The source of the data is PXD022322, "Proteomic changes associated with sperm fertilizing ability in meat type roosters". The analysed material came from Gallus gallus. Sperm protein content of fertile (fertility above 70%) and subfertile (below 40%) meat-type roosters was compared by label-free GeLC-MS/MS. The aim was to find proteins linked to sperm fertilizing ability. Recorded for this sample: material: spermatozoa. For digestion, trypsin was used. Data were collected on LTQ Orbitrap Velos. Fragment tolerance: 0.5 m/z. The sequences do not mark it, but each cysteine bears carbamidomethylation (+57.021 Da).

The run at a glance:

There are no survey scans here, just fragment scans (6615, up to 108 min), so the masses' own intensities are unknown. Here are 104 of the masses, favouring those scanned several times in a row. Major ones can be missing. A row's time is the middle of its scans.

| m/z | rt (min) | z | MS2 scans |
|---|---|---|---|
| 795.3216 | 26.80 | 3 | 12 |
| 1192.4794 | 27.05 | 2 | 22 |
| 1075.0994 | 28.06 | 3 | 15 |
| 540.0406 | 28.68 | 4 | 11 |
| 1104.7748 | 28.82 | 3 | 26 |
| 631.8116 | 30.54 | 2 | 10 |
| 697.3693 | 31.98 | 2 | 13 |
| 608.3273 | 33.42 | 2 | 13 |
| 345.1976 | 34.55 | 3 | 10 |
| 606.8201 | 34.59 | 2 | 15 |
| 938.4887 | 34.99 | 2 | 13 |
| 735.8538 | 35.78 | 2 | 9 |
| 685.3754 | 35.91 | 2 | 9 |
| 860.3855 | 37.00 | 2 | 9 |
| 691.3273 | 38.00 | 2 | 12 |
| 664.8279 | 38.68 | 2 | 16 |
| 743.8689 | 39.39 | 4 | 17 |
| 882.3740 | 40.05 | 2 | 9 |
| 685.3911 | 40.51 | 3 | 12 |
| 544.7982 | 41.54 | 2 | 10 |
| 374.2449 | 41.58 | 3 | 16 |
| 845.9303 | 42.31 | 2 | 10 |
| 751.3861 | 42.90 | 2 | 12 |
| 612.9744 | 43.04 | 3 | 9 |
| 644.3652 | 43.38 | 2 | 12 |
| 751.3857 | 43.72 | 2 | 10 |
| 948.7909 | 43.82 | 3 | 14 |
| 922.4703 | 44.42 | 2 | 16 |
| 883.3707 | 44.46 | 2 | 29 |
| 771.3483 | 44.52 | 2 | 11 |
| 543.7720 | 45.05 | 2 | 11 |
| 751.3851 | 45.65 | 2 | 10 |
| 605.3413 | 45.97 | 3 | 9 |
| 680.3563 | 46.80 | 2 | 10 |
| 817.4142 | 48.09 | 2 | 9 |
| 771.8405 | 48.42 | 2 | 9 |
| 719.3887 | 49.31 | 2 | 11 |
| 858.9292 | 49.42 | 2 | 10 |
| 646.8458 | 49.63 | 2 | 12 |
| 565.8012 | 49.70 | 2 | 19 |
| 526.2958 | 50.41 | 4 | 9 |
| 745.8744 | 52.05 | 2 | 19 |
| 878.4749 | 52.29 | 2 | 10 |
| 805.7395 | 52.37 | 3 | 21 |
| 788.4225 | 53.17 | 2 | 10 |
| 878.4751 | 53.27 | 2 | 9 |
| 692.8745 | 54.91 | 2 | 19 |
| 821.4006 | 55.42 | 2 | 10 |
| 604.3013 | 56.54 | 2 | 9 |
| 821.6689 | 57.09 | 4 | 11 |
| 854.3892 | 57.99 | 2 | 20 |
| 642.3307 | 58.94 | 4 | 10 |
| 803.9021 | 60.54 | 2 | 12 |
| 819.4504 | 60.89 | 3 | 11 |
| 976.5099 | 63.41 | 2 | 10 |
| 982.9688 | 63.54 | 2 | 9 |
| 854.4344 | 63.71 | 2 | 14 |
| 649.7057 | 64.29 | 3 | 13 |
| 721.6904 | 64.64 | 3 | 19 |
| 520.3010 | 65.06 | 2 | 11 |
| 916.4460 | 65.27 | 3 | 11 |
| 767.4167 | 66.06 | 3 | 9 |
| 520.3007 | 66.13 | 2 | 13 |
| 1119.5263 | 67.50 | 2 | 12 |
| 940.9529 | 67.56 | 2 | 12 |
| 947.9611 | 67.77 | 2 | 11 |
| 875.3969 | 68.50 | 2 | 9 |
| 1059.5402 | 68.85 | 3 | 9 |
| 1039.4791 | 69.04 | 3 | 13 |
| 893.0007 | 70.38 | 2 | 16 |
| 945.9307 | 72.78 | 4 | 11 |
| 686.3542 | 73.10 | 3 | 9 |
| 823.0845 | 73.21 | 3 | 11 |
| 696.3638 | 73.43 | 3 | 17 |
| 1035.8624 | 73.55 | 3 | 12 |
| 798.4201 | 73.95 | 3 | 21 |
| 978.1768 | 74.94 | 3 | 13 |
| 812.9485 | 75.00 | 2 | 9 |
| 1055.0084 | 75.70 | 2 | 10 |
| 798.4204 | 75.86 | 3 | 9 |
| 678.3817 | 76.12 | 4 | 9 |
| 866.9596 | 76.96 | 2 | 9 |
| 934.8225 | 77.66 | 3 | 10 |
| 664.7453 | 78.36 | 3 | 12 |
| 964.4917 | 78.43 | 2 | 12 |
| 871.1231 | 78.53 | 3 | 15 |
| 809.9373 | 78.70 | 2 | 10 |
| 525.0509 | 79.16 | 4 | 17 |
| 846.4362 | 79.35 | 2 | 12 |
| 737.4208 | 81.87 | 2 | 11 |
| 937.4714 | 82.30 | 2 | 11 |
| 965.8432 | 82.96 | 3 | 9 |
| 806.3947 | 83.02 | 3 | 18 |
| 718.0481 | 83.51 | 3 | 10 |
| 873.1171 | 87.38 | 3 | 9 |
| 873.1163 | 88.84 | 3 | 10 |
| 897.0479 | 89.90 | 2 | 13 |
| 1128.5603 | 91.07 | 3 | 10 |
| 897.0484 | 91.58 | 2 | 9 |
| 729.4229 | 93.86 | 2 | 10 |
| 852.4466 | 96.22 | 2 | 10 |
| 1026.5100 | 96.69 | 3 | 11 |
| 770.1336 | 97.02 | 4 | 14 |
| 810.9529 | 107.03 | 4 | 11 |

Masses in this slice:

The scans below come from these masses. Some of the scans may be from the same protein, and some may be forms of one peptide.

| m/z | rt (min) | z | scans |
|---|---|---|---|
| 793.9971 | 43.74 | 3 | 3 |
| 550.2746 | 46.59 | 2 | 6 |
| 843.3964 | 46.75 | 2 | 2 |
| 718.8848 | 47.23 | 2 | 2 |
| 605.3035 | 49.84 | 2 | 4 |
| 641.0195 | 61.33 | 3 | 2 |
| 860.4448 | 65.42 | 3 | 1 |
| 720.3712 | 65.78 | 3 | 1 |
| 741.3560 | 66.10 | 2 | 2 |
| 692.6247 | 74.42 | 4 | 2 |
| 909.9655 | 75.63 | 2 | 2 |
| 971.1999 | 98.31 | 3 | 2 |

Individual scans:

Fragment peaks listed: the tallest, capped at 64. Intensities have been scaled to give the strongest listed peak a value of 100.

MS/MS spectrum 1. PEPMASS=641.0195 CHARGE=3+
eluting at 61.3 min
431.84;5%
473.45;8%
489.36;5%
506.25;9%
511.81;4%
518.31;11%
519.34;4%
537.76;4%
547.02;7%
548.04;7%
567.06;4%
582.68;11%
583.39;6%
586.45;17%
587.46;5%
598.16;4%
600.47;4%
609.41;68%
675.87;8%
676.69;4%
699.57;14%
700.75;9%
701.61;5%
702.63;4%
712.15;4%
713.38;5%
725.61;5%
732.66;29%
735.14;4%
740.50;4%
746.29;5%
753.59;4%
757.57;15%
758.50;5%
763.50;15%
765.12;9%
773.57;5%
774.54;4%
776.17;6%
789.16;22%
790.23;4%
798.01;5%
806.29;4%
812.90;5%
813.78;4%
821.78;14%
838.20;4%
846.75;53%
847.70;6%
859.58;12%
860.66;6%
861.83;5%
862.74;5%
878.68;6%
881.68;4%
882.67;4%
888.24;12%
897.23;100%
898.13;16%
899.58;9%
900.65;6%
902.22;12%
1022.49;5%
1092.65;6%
Candidate sequences:
* KTDIIADAAYCILTKPK - 99%
Source protein: Hydroxysteroid dehydrogenase-like protein 2 (HSDL2, A0A8V0XTZ1)
Explained peaks: 473.45 -> y4 | 586.45 -> y5 | 699.57 -> y6 | 859.58 -> y7 | 675.87 -> y12(2+) | 732.66 -> y13(2+) | 789.16 -> y14(2+) | 846.75 -> y15(2+) | 897.23 -> y16(2+) | 757.57 -> b7 | 899.58 -> b9 | 740.50 -> b7-NH3 | 888.24 -> b16(2+) or y16-H2O(2+) | 587.46 -> y5+i | 758.50 -> b7+i | 860.66 -> y7+i | 900.65 -> b9+i

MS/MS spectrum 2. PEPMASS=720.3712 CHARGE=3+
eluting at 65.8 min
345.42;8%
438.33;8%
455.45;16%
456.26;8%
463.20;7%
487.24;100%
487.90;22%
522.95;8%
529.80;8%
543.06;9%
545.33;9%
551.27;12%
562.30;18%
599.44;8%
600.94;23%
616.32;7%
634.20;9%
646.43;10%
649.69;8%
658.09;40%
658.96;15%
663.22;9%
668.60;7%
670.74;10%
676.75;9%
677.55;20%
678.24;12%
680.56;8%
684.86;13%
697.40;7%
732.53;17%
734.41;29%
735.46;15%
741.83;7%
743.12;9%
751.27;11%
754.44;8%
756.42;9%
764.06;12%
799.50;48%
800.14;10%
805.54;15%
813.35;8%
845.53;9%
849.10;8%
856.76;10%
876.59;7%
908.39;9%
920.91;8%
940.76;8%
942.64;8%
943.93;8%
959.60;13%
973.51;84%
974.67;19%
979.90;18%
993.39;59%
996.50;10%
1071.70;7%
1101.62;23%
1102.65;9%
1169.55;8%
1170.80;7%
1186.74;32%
Candidate sequences:
* SNFNVAVLNVGAPAAGM(ox)NAAVR - 99%
Source protein: ATP-dependent 6-phosphofructokinase (PFKP, A0A8V0XHN0)
Explained peaks: 345.42 -> y3 | 677.55 -> y6 | 734.41 -> y7 | 805.54 -> y8 | 876.59 -> y9 | 973.51 -> y10 | 487.24 -> y10(2+) | 522.95 -> y11(2+) | 1101.62 -> y12 | 551.27 -> y12(2+) | 600.94 -> y13(2+) | 658.09 -> y14(2+) | 764.06 -> y16(2+) | 799.50 -> y17(2+) | 849.10 -> y18(2+) | 979.90 -> y20(2+) | 463.20 -> b4 | 562.30 -> b5 | 732.53 -> b7 | 845.53 -> b8 | 959.60 -> b9 | 1186.74 -> b12 | 678.24 -> b14(2+) | 908.39 -> b19(2+) | 943.93 -> b20(2+) | 993.39 -> b21(2+) | 545.33 -> b5-NH3 | 616.32 -> b6-NH3 | 942.64 -> b9-NH3 | 735.46 -> y7+i | 974.67 -> y10+i | 1102.65 -> y12+i

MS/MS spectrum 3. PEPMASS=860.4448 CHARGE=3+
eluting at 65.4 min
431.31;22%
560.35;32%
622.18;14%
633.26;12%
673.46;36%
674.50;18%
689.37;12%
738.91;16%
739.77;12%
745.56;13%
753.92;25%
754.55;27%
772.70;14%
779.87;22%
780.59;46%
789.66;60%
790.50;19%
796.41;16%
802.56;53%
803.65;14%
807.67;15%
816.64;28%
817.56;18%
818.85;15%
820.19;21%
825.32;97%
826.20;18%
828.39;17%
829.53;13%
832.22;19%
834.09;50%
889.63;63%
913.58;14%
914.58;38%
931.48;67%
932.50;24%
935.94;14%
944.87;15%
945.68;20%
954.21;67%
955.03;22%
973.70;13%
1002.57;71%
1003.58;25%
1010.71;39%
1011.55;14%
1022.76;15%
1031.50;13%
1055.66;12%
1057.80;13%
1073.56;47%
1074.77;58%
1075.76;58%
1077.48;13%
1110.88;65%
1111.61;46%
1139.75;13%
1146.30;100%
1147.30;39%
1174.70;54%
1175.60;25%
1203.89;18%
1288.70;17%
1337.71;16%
Candidate sequences:
* TAEPHPKLPGTIYTAAEEIEAAGGR - 99%
Source protein: Hydroxysteroid dehydrogenase-like protein 2 (HSDL2, A0A8V0XTZ1)
Explained peaks: 431.31 -> y5 | 560.35 -> y6 | 673.46 -> y7 | 802.56 -> y8 | 931.48 -> y9 | 1002.57 -> y10 | 1073.56 -> y11 | 1337.71 -> y13 | 1022.76 -> y20(2+) | 1139.75 -> y22(2+) | 633.26 -> b6 | 622.18 -> b12(2+) | 753.92 -> b14(2+) | 789.66 -> b15(2+) | 825.32 -> b16(2+) | 889.63 -> b17(2+) | 954.21 -> b18(2+) | 1010.71 -> b19(2+) | 1110.88 -> b21(2+) | 1146.30 -> b22(2+) | 780.59 -> b15-H2O(2+) | 1174.70 -> b23(2+) or y12 | 674.50 -> y7+i | 803.65 -> y8+i | 932.50 -> y9+i | 1003.58 -> y10+i

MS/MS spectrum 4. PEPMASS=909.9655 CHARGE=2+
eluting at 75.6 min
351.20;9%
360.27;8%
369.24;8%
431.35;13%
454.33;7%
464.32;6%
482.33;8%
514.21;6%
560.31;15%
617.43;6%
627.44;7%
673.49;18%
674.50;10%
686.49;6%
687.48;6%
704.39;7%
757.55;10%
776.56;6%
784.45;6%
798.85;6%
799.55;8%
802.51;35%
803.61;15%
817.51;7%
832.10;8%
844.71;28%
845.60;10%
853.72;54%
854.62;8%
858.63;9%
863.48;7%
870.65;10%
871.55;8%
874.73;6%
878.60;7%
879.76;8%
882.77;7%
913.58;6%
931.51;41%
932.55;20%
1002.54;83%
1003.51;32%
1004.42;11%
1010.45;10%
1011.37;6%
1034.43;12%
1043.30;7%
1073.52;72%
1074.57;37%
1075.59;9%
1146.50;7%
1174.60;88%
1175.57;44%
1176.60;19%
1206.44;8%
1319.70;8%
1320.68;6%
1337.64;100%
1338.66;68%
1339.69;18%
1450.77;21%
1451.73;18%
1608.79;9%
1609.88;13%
Against scan 3, this peptide measures about 760.40 Da lighter. The peaks in common include scan 3's y5, y6, y7, y8, y9, y10, y11 and y13.
Candidate sequences:
* LPGTIYTAAEEIEAAGGR - 99%
Source protein: Hydroxysteroid dehydrogenase-like protein 2 (HSDL2, A0A8V0XTZ1)
Explained peaks: 360.27 -> y4 | 431.35 -> y5 | 560.31 -> y6 | 673.49 -> y7 | 802.51 -> y8 | 931.51 -> y9 | 1002.54 -> y10 | 1073.52 -> y11 | 1174.60 -> y12 | 1337.64 -> y13 | 1450.77 -> y14 | 776.56 -> y15(2+) | 1608.79 -> y16 | 853.72 -> y17(2+) | 369.24 -> b4 | 482.33 -> b5 | 817.51 -> b8 | 1146.50 -> b11 | 784.45 -> y8-H2O | 913.58 -> y9-H2O | 1319.70 -> y13-H2O | 844.71 -> y17-H2O(2+) | 351.20 -> b4-H2O | 464.32 -> b5-H2O | 627.44 -> b6-H2O | 799.55 -> b8-H2O | 870.65 -> b9-H2O | 454.33 -> a5 | 617.43 -> a6 | 674.50 -> y7+i | 803.61 -> y8+i | 932.55 -> y9+i | 1003.51 -> y10+i | 1074.57 -> y11+i | 1175.57 -> y12+i | 1338.66 -> y13+i | 1451.73 -> y14+i

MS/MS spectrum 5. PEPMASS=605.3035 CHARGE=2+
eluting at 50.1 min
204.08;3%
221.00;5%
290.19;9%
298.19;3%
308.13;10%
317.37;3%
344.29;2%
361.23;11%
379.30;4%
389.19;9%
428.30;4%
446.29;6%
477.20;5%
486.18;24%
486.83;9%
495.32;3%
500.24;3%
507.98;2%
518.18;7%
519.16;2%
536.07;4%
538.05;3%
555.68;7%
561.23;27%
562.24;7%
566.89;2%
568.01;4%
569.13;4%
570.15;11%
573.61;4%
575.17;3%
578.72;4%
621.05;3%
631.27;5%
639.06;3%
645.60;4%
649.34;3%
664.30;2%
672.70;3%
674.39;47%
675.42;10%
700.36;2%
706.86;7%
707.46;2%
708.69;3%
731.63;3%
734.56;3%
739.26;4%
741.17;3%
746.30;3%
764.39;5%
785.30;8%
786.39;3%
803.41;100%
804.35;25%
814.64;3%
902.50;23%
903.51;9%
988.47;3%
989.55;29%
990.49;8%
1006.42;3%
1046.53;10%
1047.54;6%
Candidate sequences:
* YGSVEIDELGK - 99%
Source protein: Phosphatidylethanolamine-binding protein 1 (PEBP1, A0A8V0ZTA5)
Explained peaks: 317.37 -> y3 | 446.29 -> y4 | 561.23 -> y5 | 674.39 -> y6 | 803.41 -> y7 | 902.50 -> y8 | 989.55 -> y9 | 1046.53 -> y10 | 221.00 -> b2 | 308.13 -> b3 | 649.34 -> b6 | 764.39 -> b7 | 1006.42 -> b9 | 428.30 -> y4-H2O | 486.18 -> y9-H2O(2+) | 290.19 -> b3-H2O | 389.19 -> b4-H2O | 518.18 -> b5-H2O | 631.27 -> b6-H2O | 746.30 -> b7-H2O | 988.47 -> b9-H2O | 379.30 -> a4 | 519.16 -> b5-H2O+i | 562.24 -> y5+i | 675.42 -> y6+i | 804.35 -> y7+i | 903.51 -> y8+i | 990.49 -> y9+i | 1047.54 -> y10+i

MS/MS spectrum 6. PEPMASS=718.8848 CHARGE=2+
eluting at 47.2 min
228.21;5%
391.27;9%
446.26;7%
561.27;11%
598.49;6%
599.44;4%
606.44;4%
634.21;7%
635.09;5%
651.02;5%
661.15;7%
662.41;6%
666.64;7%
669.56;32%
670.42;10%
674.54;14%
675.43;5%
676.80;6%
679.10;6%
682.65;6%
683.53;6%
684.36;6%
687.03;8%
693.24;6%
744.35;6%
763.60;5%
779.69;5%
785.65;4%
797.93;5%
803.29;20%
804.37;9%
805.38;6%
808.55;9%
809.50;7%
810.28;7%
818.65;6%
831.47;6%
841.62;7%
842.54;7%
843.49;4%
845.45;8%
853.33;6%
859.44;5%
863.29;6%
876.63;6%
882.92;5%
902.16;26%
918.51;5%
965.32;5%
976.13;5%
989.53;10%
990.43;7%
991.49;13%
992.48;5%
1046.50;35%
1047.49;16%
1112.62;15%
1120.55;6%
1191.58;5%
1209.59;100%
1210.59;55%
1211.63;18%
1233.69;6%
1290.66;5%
Relative to scan 5, this peptide measures about 227.16 Da heavier. Recurring here: that scan's y4, y5, y6, y7, y9 and y10. Moved by the same mass: that scan's b7 to 991.49 (b9 here), b9 to 1233.69 (b11 here).
Candidate sequences:
* VKYGSVEIDELGK - 99%
Source protein: Phosphatidylethanolamine-binding protein 1 (PEBP1, A0A8V0ZTA5)
Explained peaks: 446.26 -> y4 | 561.27 -> y5 | 674.54 -> y6 | 803.29 -> y7 | 989.53 -> y9 | 1046.50 -> y10 | 1209.59 -> y11 | 669.56 -> y12(2+) | 228.21 -> b2 | 391.27 -> b3 | 634.21 -> b6 | 991.49 -> b9 | 1120.55 -> b10 | 1233.69 -> b11 | 1290.66 -> b12 | 1191.58 -> y11-H2O | 859.44 -> b8-NH3 | 675.43 -> y6+i | 804.37 -> y7+i | 990.43 -> y9+i | 992.48 -> b9+i | 1047.49 -> y10+i | 1210.59 -> y11+i

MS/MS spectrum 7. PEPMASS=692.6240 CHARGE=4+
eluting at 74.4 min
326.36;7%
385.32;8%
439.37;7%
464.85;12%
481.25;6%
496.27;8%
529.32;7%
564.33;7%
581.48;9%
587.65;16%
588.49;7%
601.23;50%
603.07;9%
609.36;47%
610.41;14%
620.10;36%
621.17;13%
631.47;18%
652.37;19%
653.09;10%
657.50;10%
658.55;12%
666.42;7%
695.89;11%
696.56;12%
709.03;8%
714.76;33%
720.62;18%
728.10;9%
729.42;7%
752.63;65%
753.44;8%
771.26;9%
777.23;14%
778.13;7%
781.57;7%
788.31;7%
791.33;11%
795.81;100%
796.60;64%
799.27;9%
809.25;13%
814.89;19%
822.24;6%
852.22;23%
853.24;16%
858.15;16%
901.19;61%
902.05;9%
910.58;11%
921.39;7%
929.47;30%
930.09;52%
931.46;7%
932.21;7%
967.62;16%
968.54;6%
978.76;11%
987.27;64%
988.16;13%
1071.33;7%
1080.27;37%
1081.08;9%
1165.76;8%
Candidate sequences:
* PVELGLWDGPLSLSEVEQKPAHPLR - 99%
Source protein: Phosphatidylethanolamine-binding protein 1 (PEBP1, A0A8V0ZTA5)
Explained peaks: 385.32 -> y3 | 695.89 -> y12(2+) | 752.63 -> y13(2+) | 901.19 -> y16(2+) | 601.23 -> y16(3+) | 929.47 -> y17(2+) | 620.10 -> y17(3+) | 987.27 -> y18(2+) | 658.55 -> y18(3+) | 1080.27 -> y19(2+) | 720.62 -> y19(3+) | 858.15 -> y23(3+) | 326.36 -> b3 | 439.37 -> b4 | 609.36 -> b6 | 910.58 -> b8 | 967.62 -> b9 | 1071.33 -> y19-H2O(2+) | 581.48 -> a6 | 610.41 -> b6+i | 968.54 -> b9+i

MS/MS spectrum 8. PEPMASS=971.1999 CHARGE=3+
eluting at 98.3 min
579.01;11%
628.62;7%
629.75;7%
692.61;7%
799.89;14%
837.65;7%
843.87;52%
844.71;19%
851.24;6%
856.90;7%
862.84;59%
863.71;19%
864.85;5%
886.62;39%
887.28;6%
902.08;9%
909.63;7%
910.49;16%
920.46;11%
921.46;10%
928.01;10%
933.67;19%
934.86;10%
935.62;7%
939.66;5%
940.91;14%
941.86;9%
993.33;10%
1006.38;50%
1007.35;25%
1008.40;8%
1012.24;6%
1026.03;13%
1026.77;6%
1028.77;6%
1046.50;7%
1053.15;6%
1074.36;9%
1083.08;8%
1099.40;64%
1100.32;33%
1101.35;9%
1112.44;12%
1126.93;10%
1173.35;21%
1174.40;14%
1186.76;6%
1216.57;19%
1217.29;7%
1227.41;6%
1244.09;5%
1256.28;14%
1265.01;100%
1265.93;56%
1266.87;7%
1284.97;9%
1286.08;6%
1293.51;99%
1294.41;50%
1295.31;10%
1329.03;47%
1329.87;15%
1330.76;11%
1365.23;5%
Candidate sequences:
* (ac)-AAAAGPSFWLGNETLKVPVALFALNRR - 99%
Source protein: Xaa-Pro dipeptidase (PEPD, A0A8V1A490)
Explained peaks: 579.01 -> y10(2+) | 628.62 -> y11(2+) | 692.61 -> y12(2+) | 799.89 -> y14(2+) | 1006.38 -> y18(2+) | 1099.40 -> y19(2+) | 1216.57 -> y21(2+) | 1265.01 -> y22(2+) | 843.87 -> y22(3+) | 1293.51 -> y23(2+) | 862.84 -> y23(3+) | 1329.03 -> y24(2+) | 886.62 -> y24(3+) | 933.67 -> y26(3+) | 1012.24 -> b20(2+)

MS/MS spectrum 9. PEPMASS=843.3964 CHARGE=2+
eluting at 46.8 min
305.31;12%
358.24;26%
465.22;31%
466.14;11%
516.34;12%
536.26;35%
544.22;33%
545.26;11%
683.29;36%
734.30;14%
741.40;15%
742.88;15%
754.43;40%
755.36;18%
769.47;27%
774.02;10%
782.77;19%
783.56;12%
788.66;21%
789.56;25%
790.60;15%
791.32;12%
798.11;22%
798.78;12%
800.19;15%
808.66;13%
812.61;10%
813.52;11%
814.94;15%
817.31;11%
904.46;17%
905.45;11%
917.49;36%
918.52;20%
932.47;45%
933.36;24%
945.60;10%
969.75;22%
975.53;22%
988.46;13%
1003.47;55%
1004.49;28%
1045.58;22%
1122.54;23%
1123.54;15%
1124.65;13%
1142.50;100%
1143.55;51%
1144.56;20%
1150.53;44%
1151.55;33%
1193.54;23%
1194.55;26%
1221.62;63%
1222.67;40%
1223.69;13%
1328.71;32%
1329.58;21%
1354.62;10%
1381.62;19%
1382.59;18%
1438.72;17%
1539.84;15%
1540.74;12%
Candidate sequences:
* SNRWPGAYAFACGTK - 99%
Source protein: Radial spoke head component 4A (LOC107049033, A0A8V0YSE6)
Explained peaks: 305.31 -> y3 | 465.22 -> y4 | 536.26 -> y5 | 683.29 -> y6 | 754.43 -> y7 | 917.49 -> y8 | 988.46 -> y9 | 1045.58 -> y10 | 1142.50 -> y11 | 1328.71 -> y12 | 742.88 -> y13(2+) | 800.19 -> y14(2+) | 358.24 -> b3 | 544.22 -> b4 | 769.47 -> b7 | 932.47 -> b8 | 1003.47 -> b9 | 1150.53 -> b10 | 1221.62 -> b11 | 1381.62 -> b12 | 1438.72 -> b13 | 1539.84 -> b14 | 516.34 -> a4 | 741.40 -> a7 | 904.46 -> a8 | 975.53 -> a9 | 1122.54 -> a10 | 466.14 -> y4+i | 545.26 -> b4+i | 755.36 -> y7+i | 918.52 -> y8+i | 933.36 -> b8+i | 1004.49 -> b9+i | 1143.55 -> y11+i | 1151.55 -> b10+i | 1222.67 -> b11+i | 1329.58 -> y12+i | 1382.59 -> b12+i | 1540.74 -> b14+i

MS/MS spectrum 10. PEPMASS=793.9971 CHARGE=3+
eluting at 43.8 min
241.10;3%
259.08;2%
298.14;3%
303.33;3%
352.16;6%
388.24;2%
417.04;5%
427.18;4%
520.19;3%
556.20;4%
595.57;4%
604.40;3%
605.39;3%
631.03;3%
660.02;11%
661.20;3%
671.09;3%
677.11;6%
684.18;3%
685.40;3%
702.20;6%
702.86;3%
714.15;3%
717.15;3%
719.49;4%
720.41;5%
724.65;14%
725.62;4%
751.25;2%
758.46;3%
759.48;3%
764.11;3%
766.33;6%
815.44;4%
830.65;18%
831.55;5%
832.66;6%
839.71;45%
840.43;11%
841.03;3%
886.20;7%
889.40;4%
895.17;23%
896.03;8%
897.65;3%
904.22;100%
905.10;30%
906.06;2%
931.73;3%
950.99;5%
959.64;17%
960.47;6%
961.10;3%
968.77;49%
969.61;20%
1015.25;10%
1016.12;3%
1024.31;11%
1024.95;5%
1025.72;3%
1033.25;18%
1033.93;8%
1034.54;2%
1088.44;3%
Candidate sequences:
* EGEEEEETEEEEVIDEGDKR - 99%
Source protein: Radial spoke head component 4A (LOC107049033, A0A8V0YSE6)
Explained peaks: 303.33 -> y2 | 604.40 -> y5 | 660.02 -> y11(2+) | 724.65 -> y12(2+) | 839.71 -> y14(2+) | 904.22 -> y15(2+) | 968.77 -> y16(2+) | 1033.25 -> y17(2+) | 895.17 -> y15-H2O(2+) | 959.64 -> y16-H2O(2+) | 298.14 -> b3-H2O | 427.18 -> b4-H2O | 556.20 -> b5-H2O | 1024.31 -> y17-H2O(2+) or y17-NH3(2+)

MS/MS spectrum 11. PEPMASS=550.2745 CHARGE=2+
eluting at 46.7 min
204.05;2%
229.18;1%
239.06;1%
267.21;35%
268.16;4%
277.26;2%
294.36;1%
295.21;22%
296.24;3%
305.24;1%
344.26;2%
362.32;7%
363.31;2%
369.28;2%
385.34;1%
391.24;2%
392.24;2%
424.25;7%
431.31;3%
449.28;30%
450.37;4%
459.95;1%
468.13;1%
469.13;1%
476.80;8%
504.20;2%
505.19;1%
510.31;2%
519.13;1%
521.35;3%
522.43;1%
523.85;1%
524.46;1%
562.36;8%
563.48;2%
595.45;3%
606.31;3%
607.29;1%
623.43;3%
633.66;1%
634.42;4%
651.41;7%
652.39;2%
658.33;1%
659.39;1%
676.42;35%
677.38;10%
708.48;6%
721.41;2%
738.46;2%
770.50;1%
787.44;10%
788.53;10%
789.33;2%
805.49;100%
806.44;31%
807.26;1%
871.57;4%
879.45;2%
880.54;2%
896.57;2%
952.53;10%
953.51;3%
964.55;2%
Candidate sequences:
* FFENLSGTGK - 99%
Source protein: ATP-dependent 6-phosphofructokinase (PFKP, A0A8V0XHN0)
Explained peaks: 362.32 -> y4 | 449.28 -> y5 | 562.36 -> y6 | 676.42 -> y7 | 805.49 -> y8 | 952.53 -> y9 | 476.80 -> y9(2+) | 295.21 -> b2 | 424.25 -> b3 | 651.41 -> b5 | 738.46 -> b6 | 953.51 -> b9 | 431.31 -> y5-H2O | 787.44 -> y8-H2O | 277.26 -> b2-H2O | 521.35 -> b4-NH3 | 634.42 -> b5-NH3 | 721.41 -> b6-NH3 | 267.21 -> a2 | 623.43 -> a5 | 363.31 -> y4+i | 450.37 -> y5+i | 522.43 -> b4-NH3+i | 563.48 -> y6+i | 652.39 -> b5+i | 677.38 -> y7+i | 806.44 -> y8+i

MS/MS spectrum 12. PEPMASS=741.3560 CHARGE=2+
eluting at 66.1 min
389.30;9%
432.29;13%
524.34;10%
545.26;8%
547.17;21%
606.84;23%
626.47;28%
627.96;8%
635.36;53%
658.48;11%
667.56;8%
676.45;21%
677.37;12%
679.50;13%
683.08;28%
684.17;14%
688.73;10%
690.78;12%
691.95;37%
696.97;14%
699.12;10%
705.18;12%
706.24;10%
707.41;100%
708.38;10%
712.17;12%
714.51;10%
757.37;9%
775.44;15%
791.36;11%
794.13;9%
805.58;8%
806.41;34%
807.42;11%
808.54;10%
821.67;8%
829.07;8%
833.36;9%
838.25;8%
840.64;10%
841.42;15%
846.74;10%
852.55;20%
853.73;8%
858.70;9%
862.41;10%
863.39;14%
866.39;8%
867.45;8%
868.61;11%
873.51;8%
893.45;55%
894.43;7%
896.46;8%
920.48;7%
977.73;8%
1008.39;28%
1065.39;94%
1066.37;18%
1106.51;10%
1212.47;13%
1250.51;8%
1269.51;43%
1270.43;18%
Candidate sequences:
* VLGFGDSVCDSLGR - 99%
Source protein: Acrosin-binding protein (ACRBP, A0A8V0ZRI2)
Explained peaks: 432.29 -> y4 | 547.17 -> y5 | 707.41 -> y6 | 806.41 -> y7 | 893.45 -> y8 | 1008.39 -> y9 | 1065.39 -> y10 | 1212.47 -> y11 | 606.84 -> y11(2+) | 1269.51 -> y12 | 635.36 -> y12(2+) | 691.95 -> y13(2+) | 676.45 -> b7 | 775.44 -> b8 | 1250.51 -> b12 | 658.48 -> b7-H2O | 757.37 -> b8-H2O | 389.30 -> a4 | 677.37 -> b7+i | 708.38 -> y6+i | 807.42 -> y7+i | 894.43 -> y8+i | 1066.37 -> y10+i | 1270.43 -> y12+i

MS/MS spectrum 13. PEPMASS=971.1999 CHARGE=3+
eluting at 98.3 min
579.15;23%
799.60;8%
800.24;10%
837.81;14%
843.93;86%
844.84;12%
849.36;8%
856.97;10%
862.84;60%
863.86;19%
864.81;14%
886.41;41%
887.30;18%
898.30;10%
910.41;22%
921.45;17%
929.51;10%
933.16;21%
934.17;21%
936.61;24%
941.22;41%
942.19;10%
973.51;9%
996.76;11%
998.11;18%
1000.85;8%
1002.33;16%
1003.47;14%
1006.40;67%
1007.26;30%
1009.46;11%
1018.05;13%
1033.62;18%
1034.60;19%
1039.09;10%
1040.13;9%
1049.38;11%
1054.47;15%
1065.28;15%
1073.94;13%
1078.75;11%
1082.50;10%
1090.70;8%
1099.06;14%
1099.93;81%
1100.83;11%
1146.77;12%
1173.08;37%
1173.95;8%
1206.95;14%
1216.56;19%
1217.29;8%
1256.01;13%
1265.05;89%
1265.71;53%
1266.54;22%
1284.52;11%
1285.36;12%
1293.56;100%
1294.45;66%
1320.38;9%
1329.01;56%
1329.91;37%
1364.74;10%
The same precursor as scan 8 and at about the same time. Recurring here: that scan's y18(2+), y19(2+), y21(2+), y22(2+), y23(2+), y23(3+), y24(2+) and y24(3+).
Candidate sequences:
* (ac)-AAAAGPSFWLGNETLKVPVALFALNRR - 99%
Source protein: Xaa-Pro dipeptidase (PEPD, A0A8V1A490)
Explained peaks: 799.60 -> y14(2+) | 1006.40 -> y18(2+) | 1099.06 -> y19(2+) | 1173.08 -> y20(2+) | 1216.56 -> y21(2+) | 1265.05 -> y22(2+) | 1293.56 -> y23(2+) | 862.84 -> y23(3+) | 1329.01 -> y24(2+) | 886.41 -> y24(3+) | 1364.74 -> y25(2+)

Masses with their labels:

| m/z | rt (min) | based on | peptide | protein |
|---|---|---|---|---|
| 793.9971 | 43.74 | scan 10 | EGEEEEETEEEEVIDEGDKR | Radial spoke head component 4A (A0A8V0YSE6) |
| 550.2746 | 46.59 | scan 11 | FFENLSGTGK | PFKP |
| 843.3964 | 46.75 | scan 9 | SNRWPGAYAFACGTK | Radial spoke head component 4A (A0A8V0YSE6) |
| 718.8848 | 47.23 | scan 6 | VKYGSVEIDELGK | PEBP1 |
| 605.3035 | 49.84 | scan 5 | YGSVEIDELGK | PEBP1 |
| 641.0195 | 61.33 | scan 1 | KTDIIADAAYCILTKPK | HSDL2 |
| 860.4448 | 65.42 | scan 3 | TAEPHPKLPGTIYTAAEEIEAAGGR | HSDL2 |
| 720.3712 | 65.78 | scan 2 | SNFNVAVLNVGAPAAGM(ox)NAAVR | PFKP |
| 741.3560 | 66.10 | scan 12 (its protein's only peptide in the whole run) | VLGFGDSVCDSLGR | ACRBP (rests on one peptide) |
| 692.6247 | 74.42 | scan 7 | PVELGLWDGPLSLSEVEQKPAHPLR | PEBP1 |
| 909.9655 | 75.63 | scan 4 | LPGTIYTAAEEIEAAGGR | HSDL2 |
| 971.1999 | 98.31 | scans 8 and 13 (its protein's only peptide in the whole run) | (ac)-AAAAGPSFWLGNETLKVPVALFALNRR | PEPD (rests on one peptide) |

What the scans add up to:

- Scans 1, 3 and 4: 3 peptides of Hydroxysteroid dehydrogenase-like protein 2 (HSDL2, A0A8V0XTZ1). These scans cover residues 71-95 and 248-264 of its 441 residues.
- Scans 2 and 11: 2 peptides of ATP-dependent 6-phosphofructokinase (PFKP, A0A8V0XHN0). These scans cover residues 7-16 and 400-421 of its 835 residues.
- Scans 5, 6 and 7: 3 peptides of Phosphatidylethanolamine-binding protein 1 (PEBP1, A0A8V0ZTA5). These scans cover residues 2-39 of its 187 residues.
- Scans 9 and 10: 2 peptides of Radial spoke head component 4A (LOC107049033, A0A8V0YSE6). These scans cover residues 306-325 and 563-577 of its 660 residues.